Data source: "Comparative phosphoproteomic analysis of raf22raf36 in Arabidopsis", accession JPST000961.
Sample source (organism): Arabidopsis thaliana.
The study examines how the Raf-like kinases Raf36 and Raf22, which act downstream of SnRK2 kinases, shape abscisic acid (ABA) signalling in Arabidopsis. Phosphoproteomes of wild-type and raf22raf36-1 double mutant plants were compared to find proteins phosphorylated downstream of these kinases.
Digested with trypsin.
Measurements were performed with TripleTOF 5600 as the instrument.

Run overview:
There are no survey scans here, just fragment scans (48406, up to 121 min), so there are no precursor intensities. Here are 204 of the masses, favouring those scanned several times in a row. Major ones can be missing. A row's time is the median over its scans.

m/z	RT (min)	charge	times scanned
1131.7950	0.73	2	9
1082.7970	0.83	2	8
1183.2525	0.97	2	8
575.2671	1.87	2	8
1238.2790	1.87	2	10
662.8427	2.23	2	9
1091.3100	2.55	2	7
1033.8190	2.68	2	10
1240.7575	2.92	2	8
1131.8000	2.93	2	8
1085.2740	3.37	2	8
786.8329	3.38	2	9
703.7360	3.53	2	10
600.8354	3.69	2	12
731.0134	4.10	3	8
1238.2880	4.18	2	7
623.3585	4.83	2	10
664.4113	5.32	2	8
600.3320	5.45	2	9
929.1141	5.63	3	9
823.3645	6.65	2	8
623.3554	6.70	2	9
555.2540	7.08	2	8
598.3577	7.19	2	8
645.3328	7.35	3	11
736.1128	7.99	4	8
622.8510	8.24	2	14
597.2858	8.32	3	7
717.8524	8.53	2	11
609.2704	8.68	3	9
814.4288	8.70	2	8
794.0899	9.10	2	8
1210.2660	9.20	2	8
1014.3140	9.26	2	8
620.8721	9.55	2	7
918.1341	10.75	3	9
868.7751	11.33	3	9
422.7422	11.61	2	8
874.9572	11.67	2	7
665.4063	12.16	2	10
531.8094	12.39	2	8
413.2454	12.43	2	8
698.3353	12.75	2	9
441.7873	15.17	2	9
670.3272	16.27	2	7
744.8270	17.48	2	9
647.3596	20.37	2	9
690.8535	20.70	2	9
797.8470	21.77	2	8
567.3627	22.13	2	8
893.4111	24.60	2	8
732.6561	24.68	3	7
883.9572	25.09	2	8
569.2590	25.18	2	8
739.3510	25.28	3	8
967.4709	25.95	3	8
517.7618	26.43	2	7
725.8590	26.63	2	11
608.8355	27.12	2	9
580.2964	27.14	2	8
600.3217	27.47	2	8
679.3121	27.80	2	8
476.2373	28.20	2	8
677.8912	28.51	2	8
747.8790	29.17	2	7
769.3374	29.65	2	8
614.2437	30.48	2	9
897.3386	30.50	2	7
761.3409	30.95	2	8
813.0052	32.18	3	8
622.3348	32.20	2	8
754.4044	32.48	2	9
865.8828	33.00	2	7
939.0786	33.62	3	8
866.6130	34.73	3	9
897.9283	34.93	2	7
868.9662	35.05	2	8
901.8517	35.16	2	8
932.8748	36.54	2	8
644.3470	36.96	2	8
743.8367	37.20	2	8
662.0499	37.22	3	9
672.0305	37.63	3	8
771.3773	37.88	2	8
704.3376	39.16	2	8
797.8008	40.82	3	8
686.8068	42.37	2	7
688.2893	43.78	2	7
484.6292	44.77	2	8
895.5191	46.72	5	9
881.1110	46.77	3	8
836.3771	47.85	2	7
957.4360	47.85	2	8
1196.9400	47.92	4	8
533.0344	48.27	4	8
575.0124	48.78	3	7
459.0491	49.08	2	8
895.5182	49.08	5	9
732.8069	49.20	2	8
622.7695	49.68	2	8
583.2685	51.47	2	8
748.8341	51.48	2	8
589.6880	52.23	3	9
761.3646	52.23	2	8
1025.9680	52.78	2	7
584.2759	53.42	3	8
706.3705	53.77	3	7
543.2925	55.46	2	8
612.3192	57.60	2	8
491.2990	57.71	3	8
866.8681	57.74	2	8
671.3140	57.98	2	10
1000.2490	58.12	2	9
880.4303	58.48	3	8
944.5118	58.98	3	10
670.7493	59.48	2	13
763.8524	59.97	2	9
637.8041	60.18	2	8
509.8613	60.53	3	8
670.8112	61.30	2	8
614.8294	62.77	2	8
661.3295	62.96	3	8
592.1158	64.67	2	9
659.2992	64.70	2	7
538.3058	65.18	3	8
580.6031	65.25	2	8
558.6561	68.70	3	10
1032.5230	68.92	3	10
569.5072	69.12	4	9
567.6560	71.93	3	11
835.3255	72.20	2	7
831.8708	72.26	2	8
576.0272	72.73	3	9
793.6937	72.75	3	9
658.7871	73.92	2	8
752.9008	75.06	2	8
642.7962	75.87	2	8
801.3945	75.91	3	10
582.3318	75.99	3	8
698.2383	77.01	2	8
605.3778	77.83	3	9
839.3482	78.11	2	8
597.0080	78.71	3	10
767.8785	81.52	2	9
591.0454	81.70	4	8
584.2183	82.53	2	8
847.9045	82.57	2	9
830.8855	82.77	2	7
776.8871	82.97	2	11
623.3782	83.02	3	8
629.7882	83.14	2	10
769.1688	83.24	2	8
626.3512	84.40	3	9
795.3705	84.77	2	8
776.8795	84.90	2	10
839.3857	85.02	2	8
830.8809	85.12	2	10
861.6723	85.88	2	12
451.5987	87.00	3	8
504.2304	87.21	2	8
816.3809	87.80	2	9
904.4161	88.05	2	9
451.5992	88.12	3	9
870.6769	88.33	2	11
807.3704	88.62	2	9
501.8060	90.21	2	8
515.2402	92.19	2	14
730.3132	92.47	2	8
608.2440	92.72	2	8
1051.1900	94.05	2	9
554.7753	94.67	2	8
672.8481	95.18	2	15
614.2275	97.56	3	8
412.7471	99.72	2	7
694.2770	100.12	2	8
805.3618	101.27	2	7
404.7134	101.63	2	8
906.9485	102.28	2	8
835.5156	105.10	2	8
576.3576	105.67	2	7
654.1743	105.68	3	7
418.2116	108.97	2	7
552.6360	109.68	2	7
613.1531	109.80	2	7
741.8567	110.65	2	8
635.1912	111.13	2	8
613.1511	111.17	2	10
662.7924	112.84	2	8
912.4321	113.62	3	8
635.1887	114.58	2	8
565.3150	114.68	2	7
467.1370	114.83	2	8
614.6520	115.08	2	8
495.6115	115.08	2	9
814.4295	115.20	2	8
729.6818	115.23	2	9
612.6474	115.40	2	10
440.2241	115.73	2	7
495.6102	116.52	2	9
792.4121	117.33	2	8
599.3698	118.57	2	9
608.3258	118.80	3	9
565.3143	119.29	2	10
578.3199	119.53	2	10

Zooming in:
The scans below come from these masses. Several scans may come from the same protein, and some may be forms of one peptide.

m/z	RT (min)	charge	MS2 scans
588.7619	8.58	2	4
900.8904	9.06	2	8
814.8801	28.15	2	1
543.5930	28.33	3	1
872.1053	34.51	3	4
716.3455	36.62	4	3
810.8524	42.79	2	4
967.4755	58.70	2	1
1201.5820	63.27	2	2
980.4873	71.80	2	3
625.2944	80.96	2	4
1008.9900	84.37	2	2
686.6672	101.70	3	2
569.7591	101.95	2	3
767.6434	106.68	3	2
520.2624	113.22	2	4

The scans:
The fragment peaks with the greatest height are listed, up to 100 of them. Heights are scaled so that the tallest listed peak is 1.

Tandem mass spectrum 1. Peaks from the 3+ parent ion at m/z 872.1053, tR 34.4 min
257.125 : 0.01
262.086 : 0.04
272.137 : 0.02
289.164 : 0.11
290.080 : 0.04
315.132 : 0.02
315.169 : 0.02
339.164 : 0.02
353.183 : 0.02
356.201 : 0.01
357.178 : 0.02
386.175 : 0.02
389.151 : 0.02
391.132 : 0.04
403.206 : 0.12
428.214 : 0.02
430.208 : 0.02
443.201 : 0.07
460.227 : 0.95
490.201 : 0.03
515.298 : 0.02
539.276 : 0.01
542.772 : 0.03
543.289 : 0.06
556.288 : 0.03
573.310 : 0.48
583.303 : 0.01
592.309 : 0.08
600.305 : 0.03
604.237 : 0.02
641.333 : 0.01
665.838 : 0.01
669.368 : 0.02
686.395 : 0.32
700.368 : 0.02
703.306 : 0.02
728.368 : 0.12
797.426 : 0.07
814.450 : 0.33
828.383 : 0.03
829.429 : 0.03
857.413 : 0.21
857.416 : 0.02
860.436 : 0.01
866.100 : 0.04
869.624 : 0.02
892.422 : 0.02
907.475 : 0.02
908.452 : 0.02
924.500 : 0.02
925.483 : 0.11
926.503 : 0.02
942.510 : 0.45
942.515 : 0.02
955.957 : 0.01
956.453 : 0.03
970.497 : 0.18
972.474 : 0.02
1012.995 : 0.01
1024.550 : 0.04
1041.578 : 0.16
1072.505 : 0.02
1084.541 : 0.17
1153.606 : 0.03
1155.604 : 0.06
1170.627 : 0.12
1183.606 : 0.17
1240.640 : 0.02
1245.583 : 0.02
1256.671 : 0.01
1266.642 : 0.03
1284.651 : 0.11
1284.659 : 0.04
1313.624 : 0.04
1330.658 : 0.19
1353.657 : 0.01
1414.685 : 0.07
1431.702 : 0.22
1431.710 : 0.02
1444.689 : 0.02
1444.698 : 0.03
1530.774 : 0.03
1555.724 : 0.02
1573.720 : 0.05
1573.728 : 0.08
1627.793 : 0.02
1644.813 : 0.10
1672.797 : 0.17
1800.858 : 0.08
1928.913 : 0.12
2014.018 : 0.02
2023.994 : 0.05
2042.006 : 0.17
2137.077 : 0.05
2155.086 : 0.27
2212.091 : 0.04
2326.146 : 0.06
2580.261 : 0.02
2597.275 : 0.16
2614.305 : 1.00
Candidate peptides:
1. GRDTLGQEINVTC[+57.0215]EVQQLLGNNR [99%]
Source protein: ATP synthase subunit beta, chloroplastic (atpB, P19366)
Peak labels: {"257.13": "internal QQ", "262.09": "internal TC[+57.0215]", "272.14": "y2-NH3", "289.16": "y2", "290.08": "internal C[+57.0215]E", "315.13": "internal GQE", "315.17": "internal NVT", "339.16": "internal EIN-H2O", "357.18": "internal EIN", "386.18": "y3-NH3", "389.15": "internal C[+57.0215]EV", "403.21": "y3", "428.21": "internal LGQE", "430.21": "b4", "443.20": "y4-NH3", "460.23": "y4", "490.20": "internal VTC[+57.0215]E", "542.77": "b10 2+", "543.29": "b5", "556.29": "y5-NH3", "573.31": "y5", "583.30": "b11-H2O 2+", "592.31": "b11 2+", "600.31": "b6", "665.84": "y11 2+", "669.37": "y6-NH3", "686.40": "y6", "728.37": "b7", "797.43": "y7-NH3", "814.45": "y7", "828.38": "b15-NH3 2+", "857.41": "b8", "866.10": "p-H2O 3+", "892.42": "b16-NH3 2+", "925.48": "y8-NH3", "942.51": "y8", "955.96": "b17-H2O 2+", "956.45": "b17-NH3 2+", "970.50": "b9", "1013.00": "b18-NH3 2+", "1024.55": "y9-NH3", "1041.58": "y9", "1084.54": "b10", "1153.61": "y10-NH3", "1170.63": "y10", "1183.61": "b11", "1266.64": "b12-H2O", "1284.65": "b12", "1313.62": "y11-NH3", "1330.66": "y11", "1414.69": "y12-NH3", "1431.70": "y12", "1444.69": "b13", "1530.77": "y13", "1555.72": "b14-H2O", "1573.73": "b14", "1627.79": "y14-NH3", "1644.81": "y14", "1672.80": "b15", "1800.86": "b16", "1928.91": "b17", "2023.99": "b18-H2O", "2042.01": "b18", "2137.08": "b19-H2O", "2155.09": "b19", "2212.09": "b20", "2326.15": "b21", "2614.31": "p"}

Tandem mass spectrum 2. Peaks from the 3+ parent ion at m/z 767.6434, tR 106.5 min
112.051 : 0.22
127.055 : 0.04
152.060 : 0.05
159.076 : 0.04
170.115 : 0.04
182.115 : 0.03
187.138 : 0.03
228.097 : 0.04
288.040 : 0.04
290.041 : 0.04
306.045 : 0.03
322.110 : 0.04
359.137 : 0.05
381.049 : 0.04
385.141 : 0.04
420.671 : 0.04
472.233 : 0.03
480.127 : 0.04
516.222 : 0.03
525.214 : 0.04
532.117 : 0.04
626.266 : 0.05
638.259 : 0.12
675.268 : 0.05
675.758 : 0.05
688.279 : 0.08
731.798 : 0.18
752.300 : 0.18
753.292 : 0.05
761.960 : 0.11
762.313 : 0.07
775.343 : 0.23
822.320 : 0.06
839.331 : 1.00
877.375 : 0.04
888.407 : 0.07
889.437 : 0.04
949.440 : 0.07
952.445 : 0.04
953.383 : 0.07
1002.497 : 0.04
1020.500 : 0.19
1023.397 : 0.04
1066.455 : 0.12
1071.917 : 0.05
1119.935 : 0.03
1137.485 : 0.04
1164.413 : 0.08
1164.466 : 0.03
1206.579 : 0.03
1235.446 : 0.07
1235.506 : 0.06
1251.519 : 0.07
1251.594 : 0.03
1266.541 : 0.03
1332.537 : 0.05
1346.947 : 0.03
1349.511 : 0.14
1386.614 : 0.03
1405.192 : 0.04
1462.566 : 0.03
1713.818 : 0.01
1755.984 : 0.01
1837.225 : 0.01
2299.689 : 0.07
Candidate peptides:
1. ASSGIEAHS[+79.9663]DEANISNNM[+15.9949]SDR [65%]
2. ASS[+79.9663]GIEAHSDEANISNNM[+15.9949]SDR [20%]
Source protein: Translocase of chloroplast 159, chloroplastic (TOC159, O81283)
Peak labels for the leading candidate: {"159.08": "b2", "228.10": "b3-H2O", "525.21": "y9-NH3 2+", "626.27": "b13-H3PO4 2+", "638.26": "y5", "731.80": "b14 2+", "752.30": "y6", "761.96": "p-NH3 3+", "822.32": "y7-NH3", "839.33": "y7", "1066.46": "y9", "1071.92": "y19 2+", "1137.49": "y10", "1164.41": "b11", "1235.45": "b12", "1251.52": "b13-H3PO4", "1266.54": "y11", "1349.51": "b13", "1462.57": "b14"}

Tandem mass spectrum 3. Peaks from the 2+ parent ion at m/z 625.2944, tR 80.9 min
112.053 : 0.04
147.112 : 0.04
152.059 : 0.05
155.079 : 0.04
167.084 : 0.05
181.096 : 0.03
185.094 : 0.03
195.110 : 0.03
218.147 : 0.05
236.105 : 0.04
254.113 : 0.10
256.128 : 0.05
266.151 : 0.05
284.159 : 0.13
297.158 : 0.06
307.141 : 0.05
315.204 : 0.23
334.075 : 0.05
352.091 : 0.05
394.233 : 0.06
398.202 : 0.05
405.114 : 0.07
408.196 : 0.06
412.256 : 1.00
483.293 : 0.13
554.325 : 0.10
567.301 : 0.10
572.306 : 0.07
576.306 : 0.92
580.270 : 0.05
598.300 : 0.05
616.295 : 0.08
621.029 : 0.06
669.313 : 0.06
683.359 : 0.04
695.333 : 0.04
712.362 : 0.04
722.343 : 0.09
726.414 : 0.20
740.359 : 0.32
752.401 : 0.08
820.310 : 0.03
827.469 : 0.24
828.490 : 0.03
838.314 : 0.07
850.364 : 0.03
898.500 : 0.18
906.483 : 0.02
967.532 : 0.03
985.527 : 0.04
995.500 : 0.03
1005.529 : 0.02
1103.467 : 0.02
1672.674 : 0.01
Candidate peptides:
1. S[+79.9663]PSATTAAAPPAK [99%]
Source protein: Probable transcription factor At1g61730 (At1g61730, Q9SYA9)
Peak labels: {"147.11": "y1", "167.08": "b2-H3PO4", "185.09": "internal PS", "218.15": "y2", "254.11": "b3-H3PO4", "256.13": "internal PSA", "266.15": "internal APP", "315.20": "y3", "334.08": "b3-H2O", "352.09": "b3", "405.11": "b4-H2O", "412.26": "y4", "483.29": "y5", "554.33": "y6", "576.31": "p-H3PO4 2+", "616.30": "p-H2O 2+", "669.31": "b8-H3PO4", "726.41": "y8", "740.36": "b9-H3PO4", "820.31": "b9-H2O", "827.47": "y9", "898.50": "y10", "967.53": "y11-H2O", "985.53": "y11", "1103.47": "b12"}

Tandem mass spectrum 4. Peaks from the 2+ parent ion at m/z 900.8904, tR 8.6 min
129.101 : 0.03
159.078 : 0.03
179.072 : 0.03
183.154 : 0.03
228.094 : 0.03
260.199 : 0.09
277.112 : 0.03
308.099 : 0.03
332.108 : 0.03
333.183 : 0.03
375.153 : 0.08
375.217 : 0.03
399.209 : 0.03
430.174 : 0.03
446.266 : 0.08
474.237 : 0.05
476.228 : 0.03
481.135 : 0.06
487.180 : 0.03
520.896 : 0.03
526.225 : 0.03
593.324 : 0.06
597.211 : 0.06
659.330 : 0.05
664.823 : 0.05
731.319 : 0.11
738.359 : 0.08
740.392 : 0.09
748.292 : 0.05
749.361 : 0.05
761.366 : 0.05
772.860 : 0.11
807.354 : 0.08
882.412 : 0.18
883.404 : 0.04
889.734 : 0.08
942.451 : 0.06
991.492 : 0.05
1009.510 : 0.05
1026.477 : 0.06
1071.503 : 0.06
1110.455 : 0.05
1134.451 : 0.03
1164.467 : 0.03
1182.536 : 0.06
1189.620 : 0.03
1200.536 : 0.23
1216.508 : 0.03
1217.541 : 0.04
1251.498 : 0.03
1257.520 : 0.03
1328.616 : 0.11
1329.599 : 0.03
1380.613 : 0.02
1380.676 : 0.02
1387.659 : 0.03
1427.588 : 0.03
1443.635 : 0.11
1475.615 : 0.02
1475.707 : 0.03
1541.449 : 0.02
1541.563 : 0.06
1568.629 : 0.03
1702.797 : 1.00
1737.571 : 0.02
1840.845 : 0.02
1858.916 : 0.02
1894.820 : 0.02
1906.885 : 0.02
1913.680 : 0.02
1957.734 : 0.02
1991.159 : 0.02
Candidate peptides:
1. SAS[+79.9663]FKEESDFFADLK [90%]
2. S[+79.9663]ASFKEESDFFADLK [5%]
Source protein: Patellin-4 (PATL4, Q94C59)
Peak labels for the leading candidate: {"129.10": "y1-H2O", "159.08": "b2", "228.09": "b3-H3PO4", "260.20": "y2", "332.11": "internal ESD", "375.22": "y3", "446.27": "y4", "593.32": "y5", "664.82": "y11 2+", "738.36": "y12 2+", "740.39": "y6", "772.86": "y13-H3PO4 2+", "942.45": "y8", "1071.50": "y9", "1110.46": "b10-H3PO4", "1182.54": "y10-H2O", "1200.54": "y10", "1257.52": "b11-H3PO4", "1328.62": "y11", "1443.64": "b13-H3PO4", "1475.71": "y12", "1541.56": "b13"}

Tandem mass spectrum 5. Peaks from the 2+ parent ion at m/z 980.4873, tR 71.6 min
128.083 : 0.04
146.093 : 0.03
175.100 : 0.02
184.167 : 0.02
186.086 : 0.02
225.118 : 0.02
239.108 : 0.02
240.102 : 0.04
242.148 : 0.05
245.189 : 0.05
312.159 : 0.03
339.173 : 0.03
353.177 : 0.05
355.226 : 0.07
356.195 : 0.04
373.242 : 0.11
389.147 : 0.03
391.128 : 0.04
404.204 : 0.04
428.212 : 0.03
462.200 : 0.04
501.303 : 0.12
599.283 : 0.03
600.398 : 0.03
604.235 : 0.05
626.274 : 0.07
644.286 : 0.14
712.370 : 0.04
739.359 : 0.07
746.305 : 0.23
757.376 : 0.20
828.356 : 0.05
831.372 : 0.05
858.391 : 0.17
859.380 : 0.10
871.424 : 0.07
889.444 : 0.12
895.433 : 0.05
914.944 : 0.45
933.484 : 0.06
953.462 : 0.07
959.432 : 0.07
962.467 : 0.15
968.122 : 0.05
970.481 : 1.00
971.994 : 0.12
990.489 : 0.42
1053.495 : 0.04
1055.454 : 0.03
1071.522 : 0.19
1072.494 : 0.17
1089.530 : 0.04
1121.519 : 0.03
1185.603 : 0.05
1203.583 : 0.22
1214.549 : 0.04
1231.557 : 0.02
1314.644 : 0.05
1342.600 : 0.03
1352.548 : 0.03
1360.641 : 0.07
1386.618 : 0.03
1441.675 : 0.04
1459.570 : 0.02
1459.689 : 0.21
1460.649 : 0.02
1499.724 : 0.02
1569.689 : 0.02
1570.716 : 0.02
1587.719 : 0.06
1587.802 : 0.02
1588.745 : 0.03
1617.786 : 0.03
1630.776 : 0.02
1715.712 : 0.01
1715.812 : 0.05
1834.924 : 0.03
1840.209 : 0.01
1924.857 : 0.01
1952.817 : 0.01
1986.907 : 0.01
Candidate peptides:
1. DTLGQEINVTC[+57.0215]EVQQLL [99%]
Source protein: ATP synthase subunit beta, chloroplastic (atpB, P19366)
Peak labels: {"186.09": "internal GQ", "242.15": "internal QL", "245.19": "y2", "312.16": "b3-H2O", "373.24": "y3", "389.15": "internal C[+57.0215]EV", "391.13": "internal TC[+57.0215]E", "428.21": "internal LGQE", "501.30": "y4", "626.27": "b6-H2O", "644.29": "b6", "739.36": "b7-H2O", "757.38": "b7", "871.42": "b8", "889.44": "y7", "953.46": "b9-NH3", "970.48": "b9", "971.99": "p-NH3 2+", "990.49": "y8", "1071.52": "b10", "1185.60": "y10-H2O", "1203.58": "y10", "1214.55": "b11-NH3", "1231.56": "b11", "1342.60": "b12-H2O", "1441.68": "b13-H2O", "1459.69": "b13", "1570.72": "b14-NH3", "1587.72": "b14", "1715.81": "b15"}

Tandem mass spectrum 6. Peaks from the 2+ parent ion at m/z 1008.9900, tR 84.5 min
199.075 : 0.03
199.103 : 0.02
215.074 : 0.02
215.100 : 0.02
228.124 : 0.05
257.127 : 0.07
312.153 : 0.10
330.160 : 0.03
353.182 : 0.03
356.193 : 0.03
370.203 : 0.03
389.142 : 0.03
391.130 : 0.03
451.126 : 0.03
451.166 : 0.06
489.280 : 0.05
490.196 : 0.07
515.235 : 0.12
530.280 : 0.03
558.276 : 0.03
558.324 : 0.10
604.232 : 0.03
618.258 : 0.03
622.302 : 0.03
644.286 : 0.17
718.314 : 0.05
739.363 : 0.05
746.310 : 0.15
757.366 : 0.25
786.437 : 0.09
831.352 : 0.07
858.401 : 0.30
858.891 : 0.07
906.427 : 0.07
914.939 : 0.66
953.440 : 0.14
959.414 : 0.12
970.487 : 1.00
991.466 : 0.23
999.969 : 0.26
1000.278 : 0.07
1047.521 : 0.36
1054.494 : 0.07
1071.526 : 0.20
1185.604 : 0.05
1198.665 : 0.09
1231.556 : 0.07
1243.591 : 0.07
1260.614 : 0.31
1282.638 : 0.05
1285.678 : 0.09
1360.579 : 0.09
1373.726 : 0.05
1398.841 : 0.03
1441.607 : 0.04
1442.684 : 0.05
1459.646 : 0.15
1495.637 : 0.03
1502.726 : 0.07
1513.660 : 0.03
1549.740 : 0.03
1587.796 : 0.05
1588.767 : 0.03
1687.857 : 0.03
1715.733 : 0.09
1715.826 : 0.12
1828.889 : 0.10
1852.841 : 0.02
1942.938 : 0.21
Relative to scan 5, the neutral mass is about 57.01 Da heavier. Shared peaks include that scan's b6, b7, b9, b10 and b11. Shifted by that mass: that scan's y10 to 1260.61 (y11 here).
Candidate peptides:
1. DTLGQEINVTC[+57.0215]EVQQLLG [90%]
Source protein: ATP synthase subunit beta, chloroplastic (atpB, P19366)
Peak labels: {"199.08": "b2-H2O", "312.15": "b3-H2O", "330.16": "b3", "356.19": "internal VQQ", "490.20": "internal VTC[+57.0215]E", "558.32": "y5", "644.29": "b6", "739.36": "b7-H2O", "757.37": "b7", "786.44": "y7", "953.44": "b9-NH3", "970.49": "b9", "1047.52": "y9", "1054.49": "b10-NH3", "1071.53": "b10", "1231.56": "b11", "1243.59": "y11-NH3", "1260.61": "y11", "1360.58": "b12", "1373.73": "y12", "1459.65": "b13", "1502.73": "y13", "1687.86": "y15", "1828.89": "b16"}

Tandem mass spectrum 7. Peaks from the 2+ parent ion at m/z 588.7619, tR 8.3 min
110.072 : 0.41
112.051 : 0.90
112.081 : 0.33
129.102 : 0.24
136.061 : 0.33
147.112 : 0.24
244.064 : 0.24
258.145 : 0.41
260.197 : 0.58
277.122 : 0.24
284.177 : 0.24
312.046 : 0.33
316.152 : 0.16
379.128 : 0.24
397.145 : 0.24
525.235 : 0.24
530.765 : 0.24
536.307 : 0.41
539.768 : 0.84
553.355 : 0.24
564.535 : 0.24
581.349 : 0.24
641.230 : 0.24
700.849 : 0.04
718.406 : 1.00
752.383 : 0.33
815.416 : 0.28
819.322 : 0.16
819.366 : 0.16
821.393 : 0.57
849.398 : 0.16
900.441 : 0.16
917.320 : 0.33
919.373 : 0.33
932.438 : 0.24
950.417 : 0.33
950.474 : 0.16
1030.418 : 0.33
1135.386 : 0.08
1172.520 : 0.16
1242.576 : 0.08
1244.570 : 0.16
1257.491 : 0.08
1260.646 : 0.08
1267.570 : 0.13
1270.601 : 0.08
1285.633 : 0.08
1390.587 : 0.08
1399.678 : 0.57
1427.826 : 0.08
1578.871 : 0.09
Candidate peptides:
1. KES[+79.9663]SEFELK [95%]
Source protein: Protein NRT1/ PTR FAMILY 6.4 (NPF6.4, Q9LVE0)
Peak labels: {"129.10": "y1-H2O", "147.11": "y1", "258.15": "b2", "260.20": "y2", "397.15": "a3", "536.31": "y4", "539.77": "p-H3PO4 2+", "641.23": "b5", "752.38": "y6", "819.37": "b7-H3PO4", "821.39": "y7-H3PO4", "917.32": "b7", "919.37": "y7", "932.44": "b8-H3PO4", "1030.42": "b8"}

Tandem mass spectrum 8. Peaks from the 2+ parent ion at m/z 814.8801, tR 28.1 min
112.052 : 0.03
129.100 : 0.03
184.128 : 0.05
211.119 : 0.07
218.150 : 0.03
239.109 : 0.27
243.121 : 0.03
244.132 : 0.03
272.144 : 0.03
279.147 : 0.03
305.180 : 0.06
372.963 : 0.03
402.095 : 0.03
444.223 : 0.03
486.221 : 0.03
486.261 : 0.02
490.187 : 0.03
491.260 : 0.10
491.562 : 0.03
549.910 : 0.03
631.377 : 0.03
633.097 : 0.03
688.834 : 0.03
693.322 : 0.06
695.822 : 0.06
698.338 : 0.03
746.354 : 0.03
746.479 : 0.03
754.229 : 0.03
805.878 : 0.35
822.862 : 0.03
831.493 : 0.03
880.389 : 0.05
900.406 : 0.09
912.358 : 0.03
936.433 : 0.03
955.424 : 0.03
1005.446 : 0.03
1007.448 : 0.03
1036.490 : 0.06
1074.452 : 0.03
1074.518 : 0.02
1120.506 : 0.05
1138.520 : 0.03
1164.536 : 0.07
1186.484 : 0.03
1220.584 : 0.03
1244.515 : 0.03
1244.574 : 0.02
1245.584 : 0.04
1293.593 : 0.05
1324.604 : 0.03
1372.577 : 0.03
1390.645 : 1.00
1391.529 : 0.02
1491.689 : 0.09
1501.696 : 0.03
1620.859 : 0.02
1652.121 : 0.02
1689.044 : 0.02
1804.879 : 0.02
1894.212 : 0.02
Candidate peptides:
1. HTPEGATLESDWSAK [99%]
Source protein: Transketolase-1, chloroplastic (TKL-1, Q8RWV0)
Peak labels: {"129.10": "y1-H2O", "211.12": "a2", "218.15": "y2", "305.18": "y3", "491.26": "y4", "693.32": "y6", "695.82": "y13 2+", "746.35": "y14 2+", "805.88": "p-H2O 2+", "936.43": "b9", "1005.45": "b10-H2O", "1036.49": "y9", "1120.51": "b11-H2O", "1138.52": "b11", "1164.54": "y11", "1293.59": "y12", "1324.60": "b12", "1390.65": "y13", "1491.69": "y14"}

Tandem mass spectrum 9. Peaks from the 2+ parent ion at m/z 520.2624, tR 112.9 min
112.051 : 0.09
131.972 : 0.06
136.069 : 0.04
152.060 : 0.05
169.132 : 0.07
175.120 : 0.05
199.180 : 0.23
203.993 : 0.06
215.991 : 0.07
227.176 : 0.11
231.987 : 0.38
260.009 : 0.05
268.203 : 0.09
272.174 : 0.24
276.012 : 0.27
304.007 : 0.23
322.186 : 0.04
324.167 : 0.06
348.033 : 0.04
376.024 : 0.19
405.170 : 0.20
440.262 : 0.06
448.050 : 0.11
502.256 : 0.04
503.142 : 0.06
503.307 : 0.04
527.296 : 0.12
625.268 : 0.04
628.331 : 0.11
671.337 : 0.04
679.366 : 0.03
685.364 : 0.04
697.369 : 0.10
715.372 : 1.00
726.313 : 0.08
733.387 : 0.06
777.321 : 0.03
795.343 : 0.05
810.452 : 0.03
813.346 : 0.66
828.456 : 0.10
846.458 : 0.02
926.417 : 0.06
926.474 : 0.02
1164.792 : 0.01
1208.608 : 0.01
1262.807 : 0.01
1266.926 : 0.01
Candidate peptides:
1. IISTSVS[+79.9663]PR [95%]
Source protein: hypothetical protein (At1g16520, A0A178W1A5)
Peak labels: {"175.12": "y1", "199.18": "a2", "227.18": "b2", "272.17": "y2", "440.26": "y4-H3PO4", "527.30": "y5-H3PO4", "625.27": "y5", "628.33": "y6-H3PO4", "715.37": "y7-H3PO4", "726.31": "y6", "795.34": "y7-H2O", "813.35": "y7", "828.46": "y8-H3PO4", "926.42": "y8"}

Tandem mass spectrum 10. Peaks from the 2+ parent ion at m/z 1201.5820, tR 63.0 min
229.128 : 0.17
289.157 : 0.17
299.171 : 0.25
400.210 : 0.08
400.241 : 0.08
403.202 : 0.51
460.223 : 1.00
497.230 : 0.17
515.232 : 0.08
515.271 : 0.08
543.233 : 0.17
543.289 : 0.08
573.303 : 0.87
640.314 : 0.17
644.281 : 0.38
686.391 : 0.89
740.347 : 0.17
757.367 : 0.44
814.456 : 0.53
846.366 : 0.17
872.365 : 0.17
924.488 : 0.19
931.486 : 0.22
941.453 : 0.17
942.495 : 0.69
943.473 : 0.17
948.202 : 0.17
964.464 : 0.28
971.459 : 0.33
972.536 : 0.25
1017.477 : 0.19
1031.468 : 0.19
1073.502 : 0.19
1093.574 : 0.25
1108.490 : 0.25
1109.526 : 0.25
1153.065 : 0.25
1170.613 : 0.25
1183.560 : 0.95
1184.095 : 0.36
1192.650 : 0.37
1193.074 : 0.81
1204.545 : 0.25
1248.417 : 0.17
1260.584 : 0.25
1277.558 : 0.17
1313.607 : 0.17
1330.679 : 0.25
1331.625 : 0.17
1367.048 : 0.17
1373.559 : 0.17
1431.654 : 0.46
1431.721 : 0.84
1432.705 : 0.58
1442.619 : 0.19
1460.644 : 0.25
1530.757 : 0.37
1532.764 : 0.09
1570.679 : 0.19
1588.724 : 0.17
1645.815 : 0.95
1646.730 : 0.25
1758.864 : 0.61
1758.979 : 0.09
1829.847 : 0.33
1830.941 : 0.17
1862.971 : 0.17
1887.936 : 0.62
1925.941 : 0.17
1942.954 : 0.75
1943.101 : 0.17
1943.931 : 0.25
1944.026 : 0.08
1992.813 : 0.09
Against scan 1, the neutral mass is about 212.14 Da lighter. The peaks in common include that scan's y4, y5, y6, y7, y8, y10, y12 and y13. Shifted by that mass: that scan's b11 to 971.46 (b9 here), b15 to 1460.64 (b13 here), b16 to 1588.72 (b14 here), b18 to 1829.85 (b16 here), b19 to 1942.95 (b17 here).
Candidate peptides:
1. DTLGQEIN[+0.9840]VTC[+57.0215]EVQQLLGNNR [98%]
Source protein: ATP synthase subunit beta, chloroplastic (atpB, P19366)
Peak labels: {"289.16": "y2", "299.17": "internal LGQ", "403.20": "y3", "460.22": "y4", "497.23": "b5-H2O", "515.23": "b5", "573.30": "y5", "644.28": "b6", "686.39": "y6", "740.35": "b7-NH3", "757.37": "b7", "814.46": "y7", "942.50": "y8", "971.46": "b9", "1170.61": "y10", "1193.07": "p-NH3 2+", "1313.61": "y11-NH3", "1431.72": "y12", "1442.62": "b13-H2O", "1460.64": "b13", "1530.76": "y13", "1570.68": "b14-H2O", "1588.72": "b14", "1645.82": "y14", "1758.86": "y15", "1829.85": "b16", "1887.94": "y16", "1925.94": "b17-NH3", "1942.95": "b17"}

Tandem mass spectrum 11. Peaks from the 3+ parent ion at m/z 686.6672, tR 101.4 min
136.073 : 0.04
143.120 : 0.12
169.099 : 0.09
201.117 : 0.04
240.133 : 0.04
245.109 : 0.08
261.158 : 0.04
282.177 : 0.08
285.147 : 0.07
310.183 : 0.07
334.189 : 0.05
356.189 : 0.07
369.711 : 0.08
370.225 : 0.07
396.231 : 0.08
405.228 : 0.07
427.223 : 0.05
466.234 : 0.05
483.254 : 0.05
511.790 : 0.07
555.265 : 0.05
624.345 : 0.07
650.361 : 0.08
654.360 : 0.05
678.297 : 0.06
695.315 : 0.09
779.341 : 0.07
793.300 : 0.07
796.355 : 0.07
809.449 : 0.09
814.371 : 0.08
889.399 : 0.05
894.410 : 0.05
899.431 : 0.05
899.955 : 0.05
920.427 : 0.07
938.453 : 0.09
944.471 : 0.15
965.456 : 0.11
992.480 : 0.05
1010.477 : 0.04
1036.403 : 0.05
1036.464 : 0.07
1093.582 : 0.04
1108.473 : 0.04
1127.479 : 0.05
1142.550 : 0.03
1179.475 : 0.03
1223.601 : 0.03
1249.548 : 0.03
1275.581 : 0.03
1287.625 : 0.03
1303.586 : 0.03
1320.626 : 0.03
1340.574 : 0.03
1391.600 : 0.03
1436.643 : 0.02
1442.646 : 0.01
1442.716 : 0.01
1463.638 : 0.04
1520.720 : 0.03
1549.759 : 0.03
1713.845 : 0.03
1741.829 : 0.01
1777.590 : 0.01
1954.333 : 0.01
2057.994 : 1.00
Candidate peptides:
1. PAINSIAAAAAAAATS[+79.9663]AGHADR [98%]
Source protein: Protein TOPLESS (TPL, Q94AI7)
Peak labels: {"169.10": "b2", "282.18": "b3", "396.23": "b4", "466.23": "b5-NH3", "483.25": "b5", "555.27": "y5", "650.36": "b7-NH3", "695.32": "y7-H3PO4", "793.30": "y7", "796.36": "y8-H3PO4", "809.45": "b9", "938.45": "y10-H3PO4", "1036.40": "y10", "1093.58": "b13", "1249.55": "y13", "1391.60": "y15"}

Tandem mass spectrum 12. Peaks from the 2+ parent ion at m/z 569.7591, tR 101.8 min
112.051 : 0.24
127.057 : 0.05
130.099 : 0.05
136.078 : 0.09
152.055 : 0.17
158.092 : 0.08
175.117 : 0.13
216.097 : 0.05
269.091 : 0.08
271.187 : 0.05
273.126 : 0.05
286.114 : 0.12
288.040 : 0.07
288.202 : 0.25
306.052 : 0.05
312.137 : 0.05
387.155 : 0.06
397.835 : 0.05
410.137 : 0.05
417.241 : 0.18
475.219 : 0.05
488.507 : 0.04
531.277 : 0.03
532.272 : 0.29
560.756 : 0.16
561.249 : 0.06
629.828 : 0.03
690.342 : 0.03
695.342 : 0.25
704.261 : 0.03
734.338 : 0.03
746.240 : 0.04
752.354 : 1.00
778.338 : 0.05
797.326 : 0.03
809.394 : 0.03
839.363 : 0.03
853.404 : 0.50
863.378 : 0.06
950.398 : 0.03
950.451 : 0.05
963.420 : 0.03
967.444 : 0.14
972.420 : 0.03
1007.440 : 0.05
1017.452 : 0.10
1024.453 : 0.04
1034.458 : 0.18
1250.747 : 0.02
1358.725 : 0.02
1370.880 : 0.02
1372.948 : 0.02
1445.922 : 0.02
Candidate peptides:
1. NGNTGYDEIR [99%]
Source protein: Transketolase-1, chloroplastic (TKL-1, Q8RWV0)
Peak labels: {"136.08": "Imm-Y", "158.09": "y1-NH3", "175.12": "y1", "216.10": "internal NT", "269.09": "b3-NH3", "286.11": "b3", "288.20": "y2", "387.16": "b4", "417.24": "y3", "475.22": "y8-H2O 2+", "532.27": "y4", "560.76": "p-H2O 2+", "561.25": "p-NH3 2+", "695.34": "y5", "704.26": "b7-H2O", "734.34": "y6-H2O", "752.35": "y6", "853.40": "y7", "967.44": "y8", "1007.44": "y9-NH3", "1024.45": "y9"}

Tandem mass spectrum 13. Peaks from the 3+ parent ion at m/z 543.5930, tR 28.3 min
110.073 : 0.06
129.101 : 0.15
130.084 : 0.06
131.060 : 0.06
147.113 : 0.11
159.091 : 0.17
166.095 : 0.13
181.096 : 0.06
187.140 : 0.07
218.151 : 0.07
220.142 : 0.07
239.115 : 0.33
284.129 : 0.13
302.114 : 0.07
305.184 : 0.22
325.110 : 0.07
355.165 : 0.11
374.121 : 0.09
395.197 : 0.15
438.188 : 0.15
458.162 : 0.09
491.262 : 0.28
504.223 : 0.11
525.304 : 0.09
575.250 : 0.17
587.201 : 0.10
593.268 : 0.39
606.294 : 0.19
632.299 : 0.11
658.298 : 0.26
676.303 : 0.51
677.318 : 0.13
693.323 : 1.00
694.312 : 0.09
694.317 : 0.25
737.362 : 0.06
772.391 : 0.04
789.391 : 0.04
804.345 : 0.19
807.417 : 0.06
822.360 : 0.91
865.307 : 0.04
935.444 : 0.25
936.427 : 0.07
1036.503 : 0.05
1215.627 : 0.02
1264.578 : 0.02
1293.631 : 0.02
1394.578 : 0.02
The same neutral mass as scan 8, at another charge and at about the same time. Recurring here: that scan's y2, y3, y4, y6 and y9.
Candidate peptides:
1. HTPEGATLESDWSAK [99%]
Source protein: Transketolase-1, chloroplastic (TKL-1, Q8RWV0)
Peak labels: {"110.07": "Imm-H", "129.10": "y1-H2O", "147.11": "y1", "159.09": "Imm-W", "218.15": "y2", "239.12": "b2", "302.11": "internal DW", "305.18": "y3", "355.17": "internal PEGA", "395.20": "b8-H2O 2+", "491.26": "y4", "504.22": "b5-H2O", "575.25": "b6-H2O", "593.27": "b6", "606.29": "y5", "676.30": "b7-H2O", "693.32": "y6", "694.32": "b7", "789.39": "b8-H2O", "804.35": "y7-H2O", "822.36": "y7", "935.44": "y8", "1036.50": "y9"}

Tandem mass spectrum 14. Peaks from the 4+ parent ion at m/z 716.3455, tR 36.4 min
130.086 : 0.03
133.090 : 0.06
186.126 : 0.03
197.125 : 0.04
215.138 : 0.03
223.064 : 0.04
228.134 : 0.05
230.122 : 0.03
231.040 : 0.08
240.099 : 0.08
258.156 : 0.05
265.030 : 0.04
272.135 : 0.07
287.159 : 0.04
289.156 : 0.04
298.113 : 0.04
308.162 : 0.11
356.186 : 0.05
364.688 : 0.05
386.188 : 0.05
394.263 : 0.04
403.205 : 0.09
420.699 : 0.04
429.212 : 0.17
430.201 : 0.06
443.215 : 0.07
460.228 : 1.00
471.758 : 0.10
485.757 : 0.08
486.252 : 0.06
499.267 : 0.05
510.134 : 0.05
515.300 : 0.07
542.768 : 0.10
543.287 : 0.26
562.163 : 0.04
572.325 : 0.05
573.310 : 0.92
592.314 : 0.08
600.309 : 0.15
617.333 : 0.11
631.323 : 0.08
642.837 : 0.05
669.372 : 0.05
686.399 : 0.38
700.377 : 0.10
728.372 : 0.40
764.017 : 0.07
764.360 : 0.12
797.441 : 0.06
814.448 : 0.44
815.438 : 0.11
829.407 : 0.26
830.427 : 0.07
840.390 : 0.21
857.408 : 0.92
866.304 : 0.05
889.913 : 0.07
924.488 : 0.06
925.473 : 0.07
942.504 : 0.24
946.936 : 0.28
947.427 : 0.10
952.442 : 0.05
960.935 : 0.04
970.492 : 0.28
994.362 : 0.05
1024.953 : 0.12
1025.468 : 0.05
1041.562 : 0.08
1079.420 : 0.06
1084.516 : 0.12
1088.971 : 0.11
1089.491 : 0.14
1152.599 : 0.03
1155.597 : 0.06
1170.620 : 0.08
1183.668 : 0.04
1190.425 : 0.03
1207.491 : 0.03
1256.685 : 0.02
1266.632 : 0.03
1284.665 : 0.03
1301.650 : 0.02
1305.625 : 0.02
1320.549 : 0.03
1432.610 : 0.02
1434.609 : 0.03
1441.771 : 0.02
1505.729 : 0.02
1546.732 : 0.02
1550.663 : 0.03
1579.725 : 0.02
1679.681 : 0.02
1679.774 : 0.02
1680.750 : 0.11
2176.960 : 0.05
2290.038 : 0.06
Relative to scan 1, this peptide measures about 248.06 Da heavier. Recurring here: that scan's y3, y4, y5, y6, y7, y8, y9 and y10. Shifted by that mass: that scan's b17 to 2176.96, b18 to 2290.04, y12 to 1679.77.
Candidate peptides:
1. GRDTLGQEINVTC[+305.0682]EVQQLLGNNR [90%]
Source protein: ATP synthase subunit beta, chloroplastic (atpB, P19366)
Peak labels: {"215.14": "internal TL", "228.13": "internal IN", "272.14": "y2-NH3", "287.16": "y5 2+", "364.69": "b7 2+", "403.21": "y3", "420.70": "b8-NH3 2+", "429.21": "b8 2+", "430.20": "b4", "460.23": "y4", "471.76": "y8 2+", "485.76": "b9 2+", "510.13": "internal TC[+305.0682]", "542.77": "b10 2+", "543.29": "b5", "573.31": "y5", "592.31": "b11 2+", "600.31": "b6", "642.84": "b12 2+", "669.37": "y6-NH3", "686.40": "y6", "700.38": "a7", "728.37": "b7", "797.44": "y7-NH3", "814.45": "y7", "840.39": "y12 2+", "857.41": "b8", "889.91": "y13 2+", "925.47": "y8-NH3", "942.50": "y8", "946.94": "y14 2+", "960.94": "b15 2+", "970.49": "b9", "1024.95": "b16 2+", "1041.56": "y9", "1088.97": "b17 2+", "1152.60": "y10-H2O", "1170.62": "y10", "1266.63": "b12-H2O", "1284.67": "b12", "1679.77": "y12", "2176.96": "b17", "2290.04": "b18"}

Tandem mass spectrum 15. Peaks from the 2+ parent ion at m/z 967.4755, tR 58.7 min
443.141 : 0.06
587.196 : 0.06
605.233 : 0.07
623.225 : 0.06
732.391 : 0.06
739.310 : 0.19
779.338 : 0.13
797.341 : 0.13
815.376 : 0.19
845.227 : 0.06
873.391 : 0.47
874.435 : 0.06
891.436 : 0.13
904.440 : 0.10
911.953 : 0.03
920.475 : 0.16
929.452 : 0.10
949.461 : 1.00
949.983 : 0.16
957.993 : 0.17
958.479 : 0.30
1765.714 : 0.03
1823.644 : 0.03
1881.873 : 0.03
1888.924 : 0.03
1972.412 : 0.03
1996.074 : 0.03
Candidate peptides: unassigned

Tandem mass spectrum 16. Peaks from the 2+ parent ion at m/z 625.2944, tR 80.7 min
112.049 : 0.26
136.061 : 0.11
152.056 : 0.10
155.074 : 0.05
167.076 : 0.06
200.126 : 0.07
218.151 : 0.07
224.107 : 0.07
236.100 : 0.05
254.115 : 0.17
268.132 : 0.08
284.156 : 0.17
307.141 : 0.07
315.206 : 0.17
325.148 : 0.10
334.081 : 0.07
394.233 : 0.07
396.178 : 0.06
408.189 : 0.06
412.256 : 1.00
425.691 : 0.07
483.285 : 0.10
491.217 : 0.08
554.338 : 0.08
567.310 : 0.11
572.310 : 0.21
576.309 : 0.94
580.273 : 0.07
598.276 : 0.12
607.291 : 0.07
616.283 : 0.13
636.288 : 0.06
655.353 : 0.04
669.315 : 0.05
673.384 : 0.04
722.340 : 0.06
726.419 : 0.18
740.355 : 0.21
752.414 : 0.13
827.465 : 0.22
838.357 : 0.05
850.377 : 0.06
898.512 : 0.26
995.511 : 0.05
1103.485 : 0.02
Same precursor as scan 3 and at about the same time. Shared peaks include scan 3's y2, y3, y4, y5, y6, y8, y9 and y10.
Candidate peptides:
1. S[+79.9663]PSATTAAAPPAK [95%]
Source protein: Probable transcription factor At1g61730 (At1g61730, Q9SYA9)
Peak labels: {"218.15": "y2", "254.12": "b3-H3PO4", "315.21": "y3", "325.15": "b4-H3PO4", "334.08": "b3-H2O", "412.26": "y4", "483.29": "y5", "554.34": "y6", "576.31": "p-H3PO4 2+", "598.28": "b7-H3PO4", "616.28": "p-H2O 2+", "669.32": "b8-H3PO4", "726.42": "y8", "740.36": "b9-H3PO4", "827.47": "y9", "898.51": "y10", "1103.49": "b12"}

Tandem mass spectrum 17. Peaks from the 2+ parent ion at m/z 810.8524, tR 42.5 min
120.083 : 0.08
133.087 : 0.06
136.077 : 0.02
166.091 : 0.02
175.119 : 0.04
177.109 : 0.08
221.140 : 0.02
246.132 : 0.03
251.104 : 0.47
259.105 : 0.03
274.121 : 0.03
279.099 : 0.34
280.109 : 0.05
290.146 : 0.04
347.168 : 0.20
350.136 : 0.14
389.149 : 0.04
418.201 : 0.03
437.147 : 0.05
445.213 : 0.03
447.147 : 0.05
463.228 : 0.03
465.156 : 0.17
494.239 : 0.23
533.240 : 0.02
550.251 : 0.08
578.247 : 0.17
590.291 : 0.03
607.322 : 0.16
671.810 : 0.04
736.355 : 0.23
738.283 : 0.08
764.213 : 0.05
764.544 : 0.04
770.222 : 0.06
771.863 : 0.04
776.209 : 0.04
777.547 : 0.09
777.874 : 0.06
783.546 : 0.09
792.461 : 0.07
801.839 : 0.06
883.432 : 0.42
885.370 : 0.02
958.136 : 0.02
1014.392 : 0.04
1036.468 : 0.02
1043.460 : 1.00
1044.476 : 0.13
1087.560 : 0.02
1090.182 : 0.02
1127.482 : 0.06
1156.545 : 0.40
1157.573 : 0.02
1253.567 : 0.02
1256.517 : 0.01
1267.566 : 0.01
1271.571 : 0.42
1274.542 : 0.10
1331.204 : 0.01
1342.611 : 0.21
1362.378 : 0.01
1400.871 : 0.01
Candidate peptides:
1. DYADLC[+57.0215]FELFGDR [99%]
Source protein: Myrosinase 1 (TGG1, P37702)
Peak labels: {"120.08": "Imm-F", "136.08": "Imm-Y", "175.12": "y1", "251.10": "a2", "274.12": "internal LC[+57.0215]", "279.10": "b2", "290.15": "y2", "347.17": "y3", "350.14": "b3", "389.15": "internal DLC[+57.0215]", "437.15": "internal C[+57.0215]FE", "447.15": "b4-H2O", "465.16": "b4", "494.24": "y4", "550.25": "a5", "578.25": "b5", "590.29": "y5-NH3", "607.32": "y5", "671.81": "y11 2+", "736.36": "y6", "738.28": "b6", "801.84": "p-H2O 2+", "883.43": "y7", "1014.39": "b8", "1043.46": "y8", "1127.48": "b9", "1156.55": "y9", "1253.57": "y10-H2O", "1256.52": "b10-H2O", "1271.57": "y10", "1274.54": "b10", "1342.61": "y11"}

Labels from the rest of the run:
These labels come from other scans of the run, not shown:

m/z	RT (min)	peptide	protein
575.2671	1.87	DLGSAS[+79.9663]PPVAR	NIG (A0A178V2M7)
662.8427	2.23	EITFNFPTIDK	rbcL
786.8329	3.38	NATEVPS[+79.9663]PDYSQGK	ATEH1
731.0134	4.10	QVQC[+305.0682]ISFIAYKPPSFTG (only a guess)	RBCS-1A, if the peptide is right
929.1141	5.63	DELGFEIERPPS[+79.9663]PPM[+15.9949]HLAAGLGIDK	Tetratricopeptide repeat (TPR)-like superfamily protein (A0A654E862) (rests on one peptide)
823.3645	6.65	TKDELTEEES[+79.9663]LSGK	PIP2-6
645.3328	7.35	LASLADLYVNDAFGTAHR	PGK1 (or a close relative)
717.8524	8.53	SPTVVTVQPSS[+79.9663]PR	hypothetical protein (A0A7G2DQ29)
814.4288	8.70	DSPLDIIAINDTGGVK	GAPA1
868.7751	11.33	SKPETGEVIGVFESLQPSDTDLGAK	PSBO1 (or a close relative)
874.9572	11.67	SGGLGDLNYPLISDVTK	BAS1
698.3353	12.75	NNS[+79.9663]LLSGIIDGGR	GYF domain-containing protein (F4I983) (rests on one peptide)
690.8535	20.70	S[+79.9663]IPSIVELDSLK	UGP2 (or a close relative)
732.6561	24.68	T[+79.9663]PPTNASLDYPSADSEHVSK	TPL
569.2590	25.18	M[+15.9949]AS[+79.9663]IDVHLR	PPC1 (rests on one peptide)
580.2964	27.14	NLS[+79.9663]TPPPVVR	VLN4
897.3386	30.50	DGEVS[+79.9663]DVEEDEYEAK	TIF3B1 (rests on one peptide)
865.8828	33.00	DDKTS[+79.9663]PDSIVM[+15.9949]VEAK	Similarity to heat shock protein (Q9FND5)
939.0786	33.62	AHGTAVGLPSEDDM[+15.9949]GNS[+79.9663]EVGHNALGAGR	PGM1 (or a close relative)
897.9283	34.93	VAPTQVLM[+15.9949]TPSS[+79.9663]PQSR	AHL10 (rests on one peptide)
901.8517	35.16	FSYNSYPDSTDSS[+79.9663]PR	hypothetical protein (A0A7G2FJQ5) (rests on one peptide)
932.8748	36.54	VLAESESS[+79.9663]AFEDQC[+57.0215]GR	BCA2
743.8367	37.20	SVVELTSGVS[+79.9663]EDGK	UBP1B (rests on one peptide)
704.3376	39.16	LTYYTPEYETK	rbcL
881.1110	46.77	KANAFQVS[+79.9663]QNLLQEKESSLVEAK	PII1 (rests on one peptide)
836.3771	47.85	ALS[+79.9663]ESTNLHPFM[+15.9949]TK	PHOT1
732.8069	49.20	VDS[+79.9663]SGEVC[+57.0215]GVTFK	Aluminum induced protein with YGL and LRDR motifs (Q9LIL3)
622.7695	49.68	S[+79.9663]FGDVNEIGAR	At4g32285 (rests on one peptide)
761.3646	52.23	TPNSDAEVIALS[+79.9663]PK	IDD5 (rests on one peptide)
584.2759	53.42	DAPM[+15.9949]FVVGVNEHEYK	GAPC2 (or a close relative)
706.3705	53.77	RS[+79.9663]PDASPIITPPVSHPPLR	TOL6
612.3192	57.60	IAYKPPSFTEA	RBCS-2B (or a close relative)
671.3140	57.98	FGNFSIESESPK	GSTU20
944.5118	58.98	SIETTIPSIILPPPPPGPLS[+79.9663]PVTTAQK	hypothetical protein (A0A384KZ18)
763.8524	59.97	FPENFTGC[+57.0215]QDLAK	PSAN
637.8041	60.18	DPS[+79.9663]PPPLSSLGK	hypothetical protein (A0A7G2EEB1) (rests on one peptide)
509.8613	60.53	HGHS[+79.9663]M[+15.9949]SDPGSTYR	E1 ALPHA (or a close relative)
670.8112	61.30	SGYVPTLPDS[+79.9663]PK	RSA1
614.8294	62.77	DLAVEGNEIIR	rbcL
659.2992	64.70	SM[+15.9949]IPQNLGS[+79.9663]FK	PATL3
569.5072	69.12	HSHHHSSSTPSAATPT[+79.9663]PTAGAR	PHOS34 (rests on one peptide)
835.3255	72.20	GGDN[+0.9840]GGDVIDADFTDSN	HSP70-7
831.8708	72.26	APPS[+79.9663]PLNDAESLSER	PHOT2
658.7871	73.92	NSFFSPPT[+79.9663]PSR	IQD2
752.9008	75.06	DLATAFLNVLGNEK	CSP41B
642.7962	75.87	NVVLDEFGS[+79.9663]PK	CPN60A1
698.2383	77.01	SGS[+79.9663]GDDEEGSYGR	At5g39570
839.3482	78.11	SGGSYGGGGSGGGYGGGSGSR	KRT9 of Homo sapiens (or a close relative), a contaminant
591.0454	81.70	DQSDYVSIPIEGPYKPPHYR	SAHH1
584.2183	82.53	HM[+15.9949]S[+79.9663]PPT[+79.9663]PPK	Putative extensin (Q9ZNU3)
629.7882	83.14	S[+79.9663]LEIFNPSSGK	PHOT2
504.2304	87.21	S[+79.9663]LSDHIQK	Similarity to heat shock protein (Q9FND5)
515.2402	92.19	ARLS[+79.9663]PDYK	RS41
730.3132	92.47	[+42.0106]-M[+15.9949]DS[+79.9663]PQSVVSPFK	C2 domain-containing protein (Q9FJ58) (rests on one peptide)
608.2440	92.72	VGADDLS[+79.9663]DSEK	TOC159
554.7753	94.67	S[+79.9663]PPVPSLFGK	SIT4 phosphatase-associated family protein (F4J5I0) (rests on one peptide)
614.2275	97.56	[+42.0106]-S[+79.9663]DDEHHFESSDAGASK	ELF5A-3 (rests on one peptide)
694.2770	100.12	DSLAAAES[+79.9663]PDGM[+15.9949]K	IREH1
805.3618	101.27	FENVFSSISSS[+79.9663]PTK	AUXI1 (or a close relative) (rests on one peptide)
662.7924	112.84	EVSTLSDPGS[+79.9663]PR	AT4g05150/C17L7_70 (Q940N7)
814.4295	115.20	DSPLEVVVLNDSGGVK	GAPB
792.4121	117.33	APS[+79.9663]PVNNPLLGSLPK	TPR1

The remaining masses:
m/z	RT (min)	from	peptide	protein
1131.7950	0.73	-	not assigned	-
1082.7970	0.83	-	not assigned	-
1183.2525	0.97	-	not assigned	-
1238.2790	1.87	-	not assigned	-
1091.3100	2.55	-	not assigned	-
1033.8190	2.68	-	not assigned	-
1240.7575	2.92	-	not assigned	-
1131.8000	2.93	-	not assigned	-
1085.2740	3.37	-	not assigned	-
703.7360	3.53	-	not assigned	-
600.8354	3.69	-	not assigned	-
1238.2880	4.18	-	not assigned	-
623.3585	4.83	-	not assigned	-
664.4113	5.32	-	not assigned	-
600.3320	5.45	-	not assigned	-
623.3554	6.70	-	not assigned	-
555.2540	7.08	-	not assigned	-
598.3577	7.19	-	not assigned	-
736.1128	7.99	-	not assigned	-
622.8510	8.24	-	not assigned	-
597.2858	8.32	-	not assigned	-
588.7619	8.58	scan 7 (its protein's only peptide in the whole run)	KES[+79.9663]SEFELK	NPF6.4 (rests on one peptide)
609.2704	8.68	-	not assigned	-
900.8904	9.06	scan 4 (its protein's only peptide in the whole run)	SAS[+79.9663]FKEESDFFADLK (site uncertain)	PATL4 (rests on one peptide)
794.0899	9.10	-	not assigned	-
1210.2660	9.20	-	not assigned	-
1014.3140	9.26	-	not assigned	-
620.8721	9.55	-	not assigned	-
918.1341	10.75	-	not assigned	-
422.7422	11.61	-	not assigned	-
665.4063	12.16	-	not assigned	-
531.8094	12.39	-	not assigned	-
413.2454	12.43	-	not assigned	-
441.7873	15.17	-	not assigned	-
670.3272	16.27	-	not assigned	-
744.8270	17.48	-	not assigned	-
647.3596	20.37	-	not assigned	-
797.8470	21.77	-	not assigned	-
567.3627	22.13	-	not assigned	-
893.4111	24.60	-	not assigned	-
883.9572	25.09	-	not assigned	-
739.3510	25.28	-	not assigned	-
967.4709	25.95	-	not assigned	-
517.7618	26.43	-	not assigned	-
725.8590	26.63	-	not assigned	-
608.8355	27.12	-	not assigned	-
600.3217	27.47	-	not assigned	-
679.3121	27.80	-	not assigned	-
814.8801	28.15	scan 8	HTPEGATLESDWSAK	TKL-1
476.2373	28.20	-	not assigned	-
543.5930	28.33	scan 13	HTPEGATLESDWSAK	TKL-1
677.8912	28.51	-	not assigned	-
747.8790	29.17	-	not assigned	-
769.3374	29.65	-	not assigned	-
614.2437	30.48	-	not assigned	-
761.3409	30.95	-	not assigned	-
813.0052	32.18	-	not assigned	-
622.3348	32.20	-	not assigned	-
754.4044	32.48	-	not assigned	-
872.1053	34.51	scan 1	GRDTLGQEINVTC[+57.0215]EVQQLLGNNR	atpB
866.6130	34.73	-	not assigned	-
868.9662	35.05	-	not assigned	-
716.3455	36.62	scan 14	GRDTLGQEINVTC[+305.0682]EVQQLLGNNR	atpB
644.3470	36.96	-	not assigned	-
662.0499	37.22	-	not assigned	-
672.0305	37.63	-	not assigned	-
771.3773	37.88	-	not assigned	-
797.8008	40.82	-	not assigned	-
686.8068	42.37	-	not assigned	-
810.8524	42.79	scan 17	DYADLC[+57.0215]FELFGDR	TGG1
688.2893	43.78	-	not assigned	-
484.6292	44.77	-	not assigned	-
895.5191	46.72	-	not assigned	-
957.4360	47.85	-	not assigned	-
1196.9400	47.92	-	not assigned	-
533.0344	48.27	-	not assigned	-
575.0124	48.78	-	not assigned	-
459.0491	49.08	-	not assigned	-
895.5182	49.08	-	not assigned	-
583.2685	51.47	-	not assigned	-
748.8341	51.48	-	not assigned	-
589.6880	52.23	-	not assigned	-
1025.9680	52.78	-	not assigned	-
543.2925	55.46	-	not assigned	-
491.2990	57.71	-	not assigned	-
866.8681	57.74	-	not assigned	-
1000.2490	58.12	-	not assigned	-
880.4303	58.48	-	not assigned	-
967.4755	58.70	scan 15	not assigned	-
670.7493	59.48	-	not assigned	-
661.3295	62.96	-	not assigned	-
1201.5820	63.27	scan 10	DTLGQEIN[+0.9840]VTC[+57.0215]EVQQLLGNNR	atpB
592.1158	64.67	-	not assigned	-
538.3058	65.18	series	probably an ethoxylated polymer, in a series with steps of C2H4O	-
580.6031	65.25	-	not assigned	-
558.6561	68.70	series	probably an ethoxylated polymer, in a series with steps of C2H4O	-
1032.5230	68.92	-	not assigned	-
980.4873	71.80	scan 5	DTLGQEINVTC[+57.0215]EVQQLL	atpB
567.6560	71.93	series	probably an ethoxylated polymer, in a series with steps of C2H4O	-
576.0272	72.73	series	probably an ethoxylated polymer, in a series with steps of C2H4O	-
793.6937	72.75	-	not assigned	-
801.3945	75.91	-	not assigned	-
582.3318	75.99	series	probably an ethoxylated polymer, in a series with steps of C2H4O	-
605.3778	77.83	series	probably an ethoxylated polymer, in a series with steps of C2H4O	-
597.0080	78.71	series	probably an ethoxylated polymer, in a series with steps of C2H4O	-
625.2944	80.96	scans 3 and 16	S[+79.9663]PSATTAAAPPAK	At1g61730
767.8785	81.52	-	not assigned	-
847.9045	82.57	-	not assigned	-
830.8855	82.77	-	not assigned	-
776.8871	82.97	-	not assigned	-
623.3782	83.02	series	probably an ethoxylated polymer, in a series with steps of C2H4O	-
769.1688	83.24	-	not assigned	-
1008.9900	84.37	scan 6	DTLGQEINVTC[+57.0215]EVQQLLG	atpB
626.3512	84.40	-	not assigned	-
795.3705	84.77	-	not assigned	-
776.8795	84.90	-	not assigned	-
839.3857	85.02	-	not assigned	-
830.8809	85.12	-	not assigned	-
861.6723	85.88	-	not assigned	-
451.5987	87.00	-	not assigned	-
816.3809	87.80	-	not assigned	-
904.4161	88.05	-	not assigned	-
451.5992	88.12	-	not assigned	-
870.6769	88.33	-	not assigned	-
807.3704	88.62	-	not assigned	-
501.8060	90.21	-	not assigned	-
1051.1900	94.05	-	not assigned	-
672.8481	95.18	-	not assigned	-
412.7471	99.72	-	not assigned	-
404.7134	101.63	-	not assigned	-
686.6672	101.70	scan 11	PAINSIAAAAAAAATS[+79.9663]AGHADR	TPL
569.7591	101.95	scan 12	NGNTGYDEIR	TKL-1
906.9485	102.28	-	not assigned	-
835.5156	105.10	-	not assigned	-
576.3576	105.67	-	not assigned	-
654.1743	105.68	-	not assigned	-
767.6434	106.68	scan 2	ASSGIEAHS[+79.9663]DEANISNNM[+15.9949]SDR (site uncertain)	TOC159
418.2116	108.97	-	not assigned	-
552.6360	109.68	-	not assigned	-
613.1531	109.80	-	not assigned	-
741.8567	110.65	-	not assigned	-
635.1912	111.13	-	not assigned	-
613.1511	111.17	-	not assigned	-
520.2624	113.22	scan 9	IISTSVS[+79.9663]PR	hypothetical protein (A0A178W1A5)
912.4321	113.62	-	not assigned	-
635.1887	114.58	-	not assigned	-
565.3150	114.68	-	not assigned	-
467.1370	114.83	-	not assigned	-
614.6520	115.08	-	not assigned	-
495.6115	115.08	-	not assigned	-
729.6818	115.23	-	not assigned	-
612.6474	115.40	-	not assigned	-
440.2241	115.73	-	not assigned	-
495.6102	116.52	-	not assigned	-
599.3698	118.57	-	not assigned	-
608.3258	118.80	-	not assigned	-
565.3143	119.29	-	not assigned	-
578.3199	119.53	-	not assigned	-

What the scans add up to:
- Scans 1, 5, 6, 10 and 14: 4 peptides of ATP synthase subunit beta, chloroplastic (atpB, P19366). These scans cover residues 51-73 of its 498 residues.
- Scans 8, 12 and 13: 2 peptides of Transketolase-1, chloroplastic (TKL-1, Q8RWV0). These scans cover residues 295-304 and 376-390 of its 741 residues.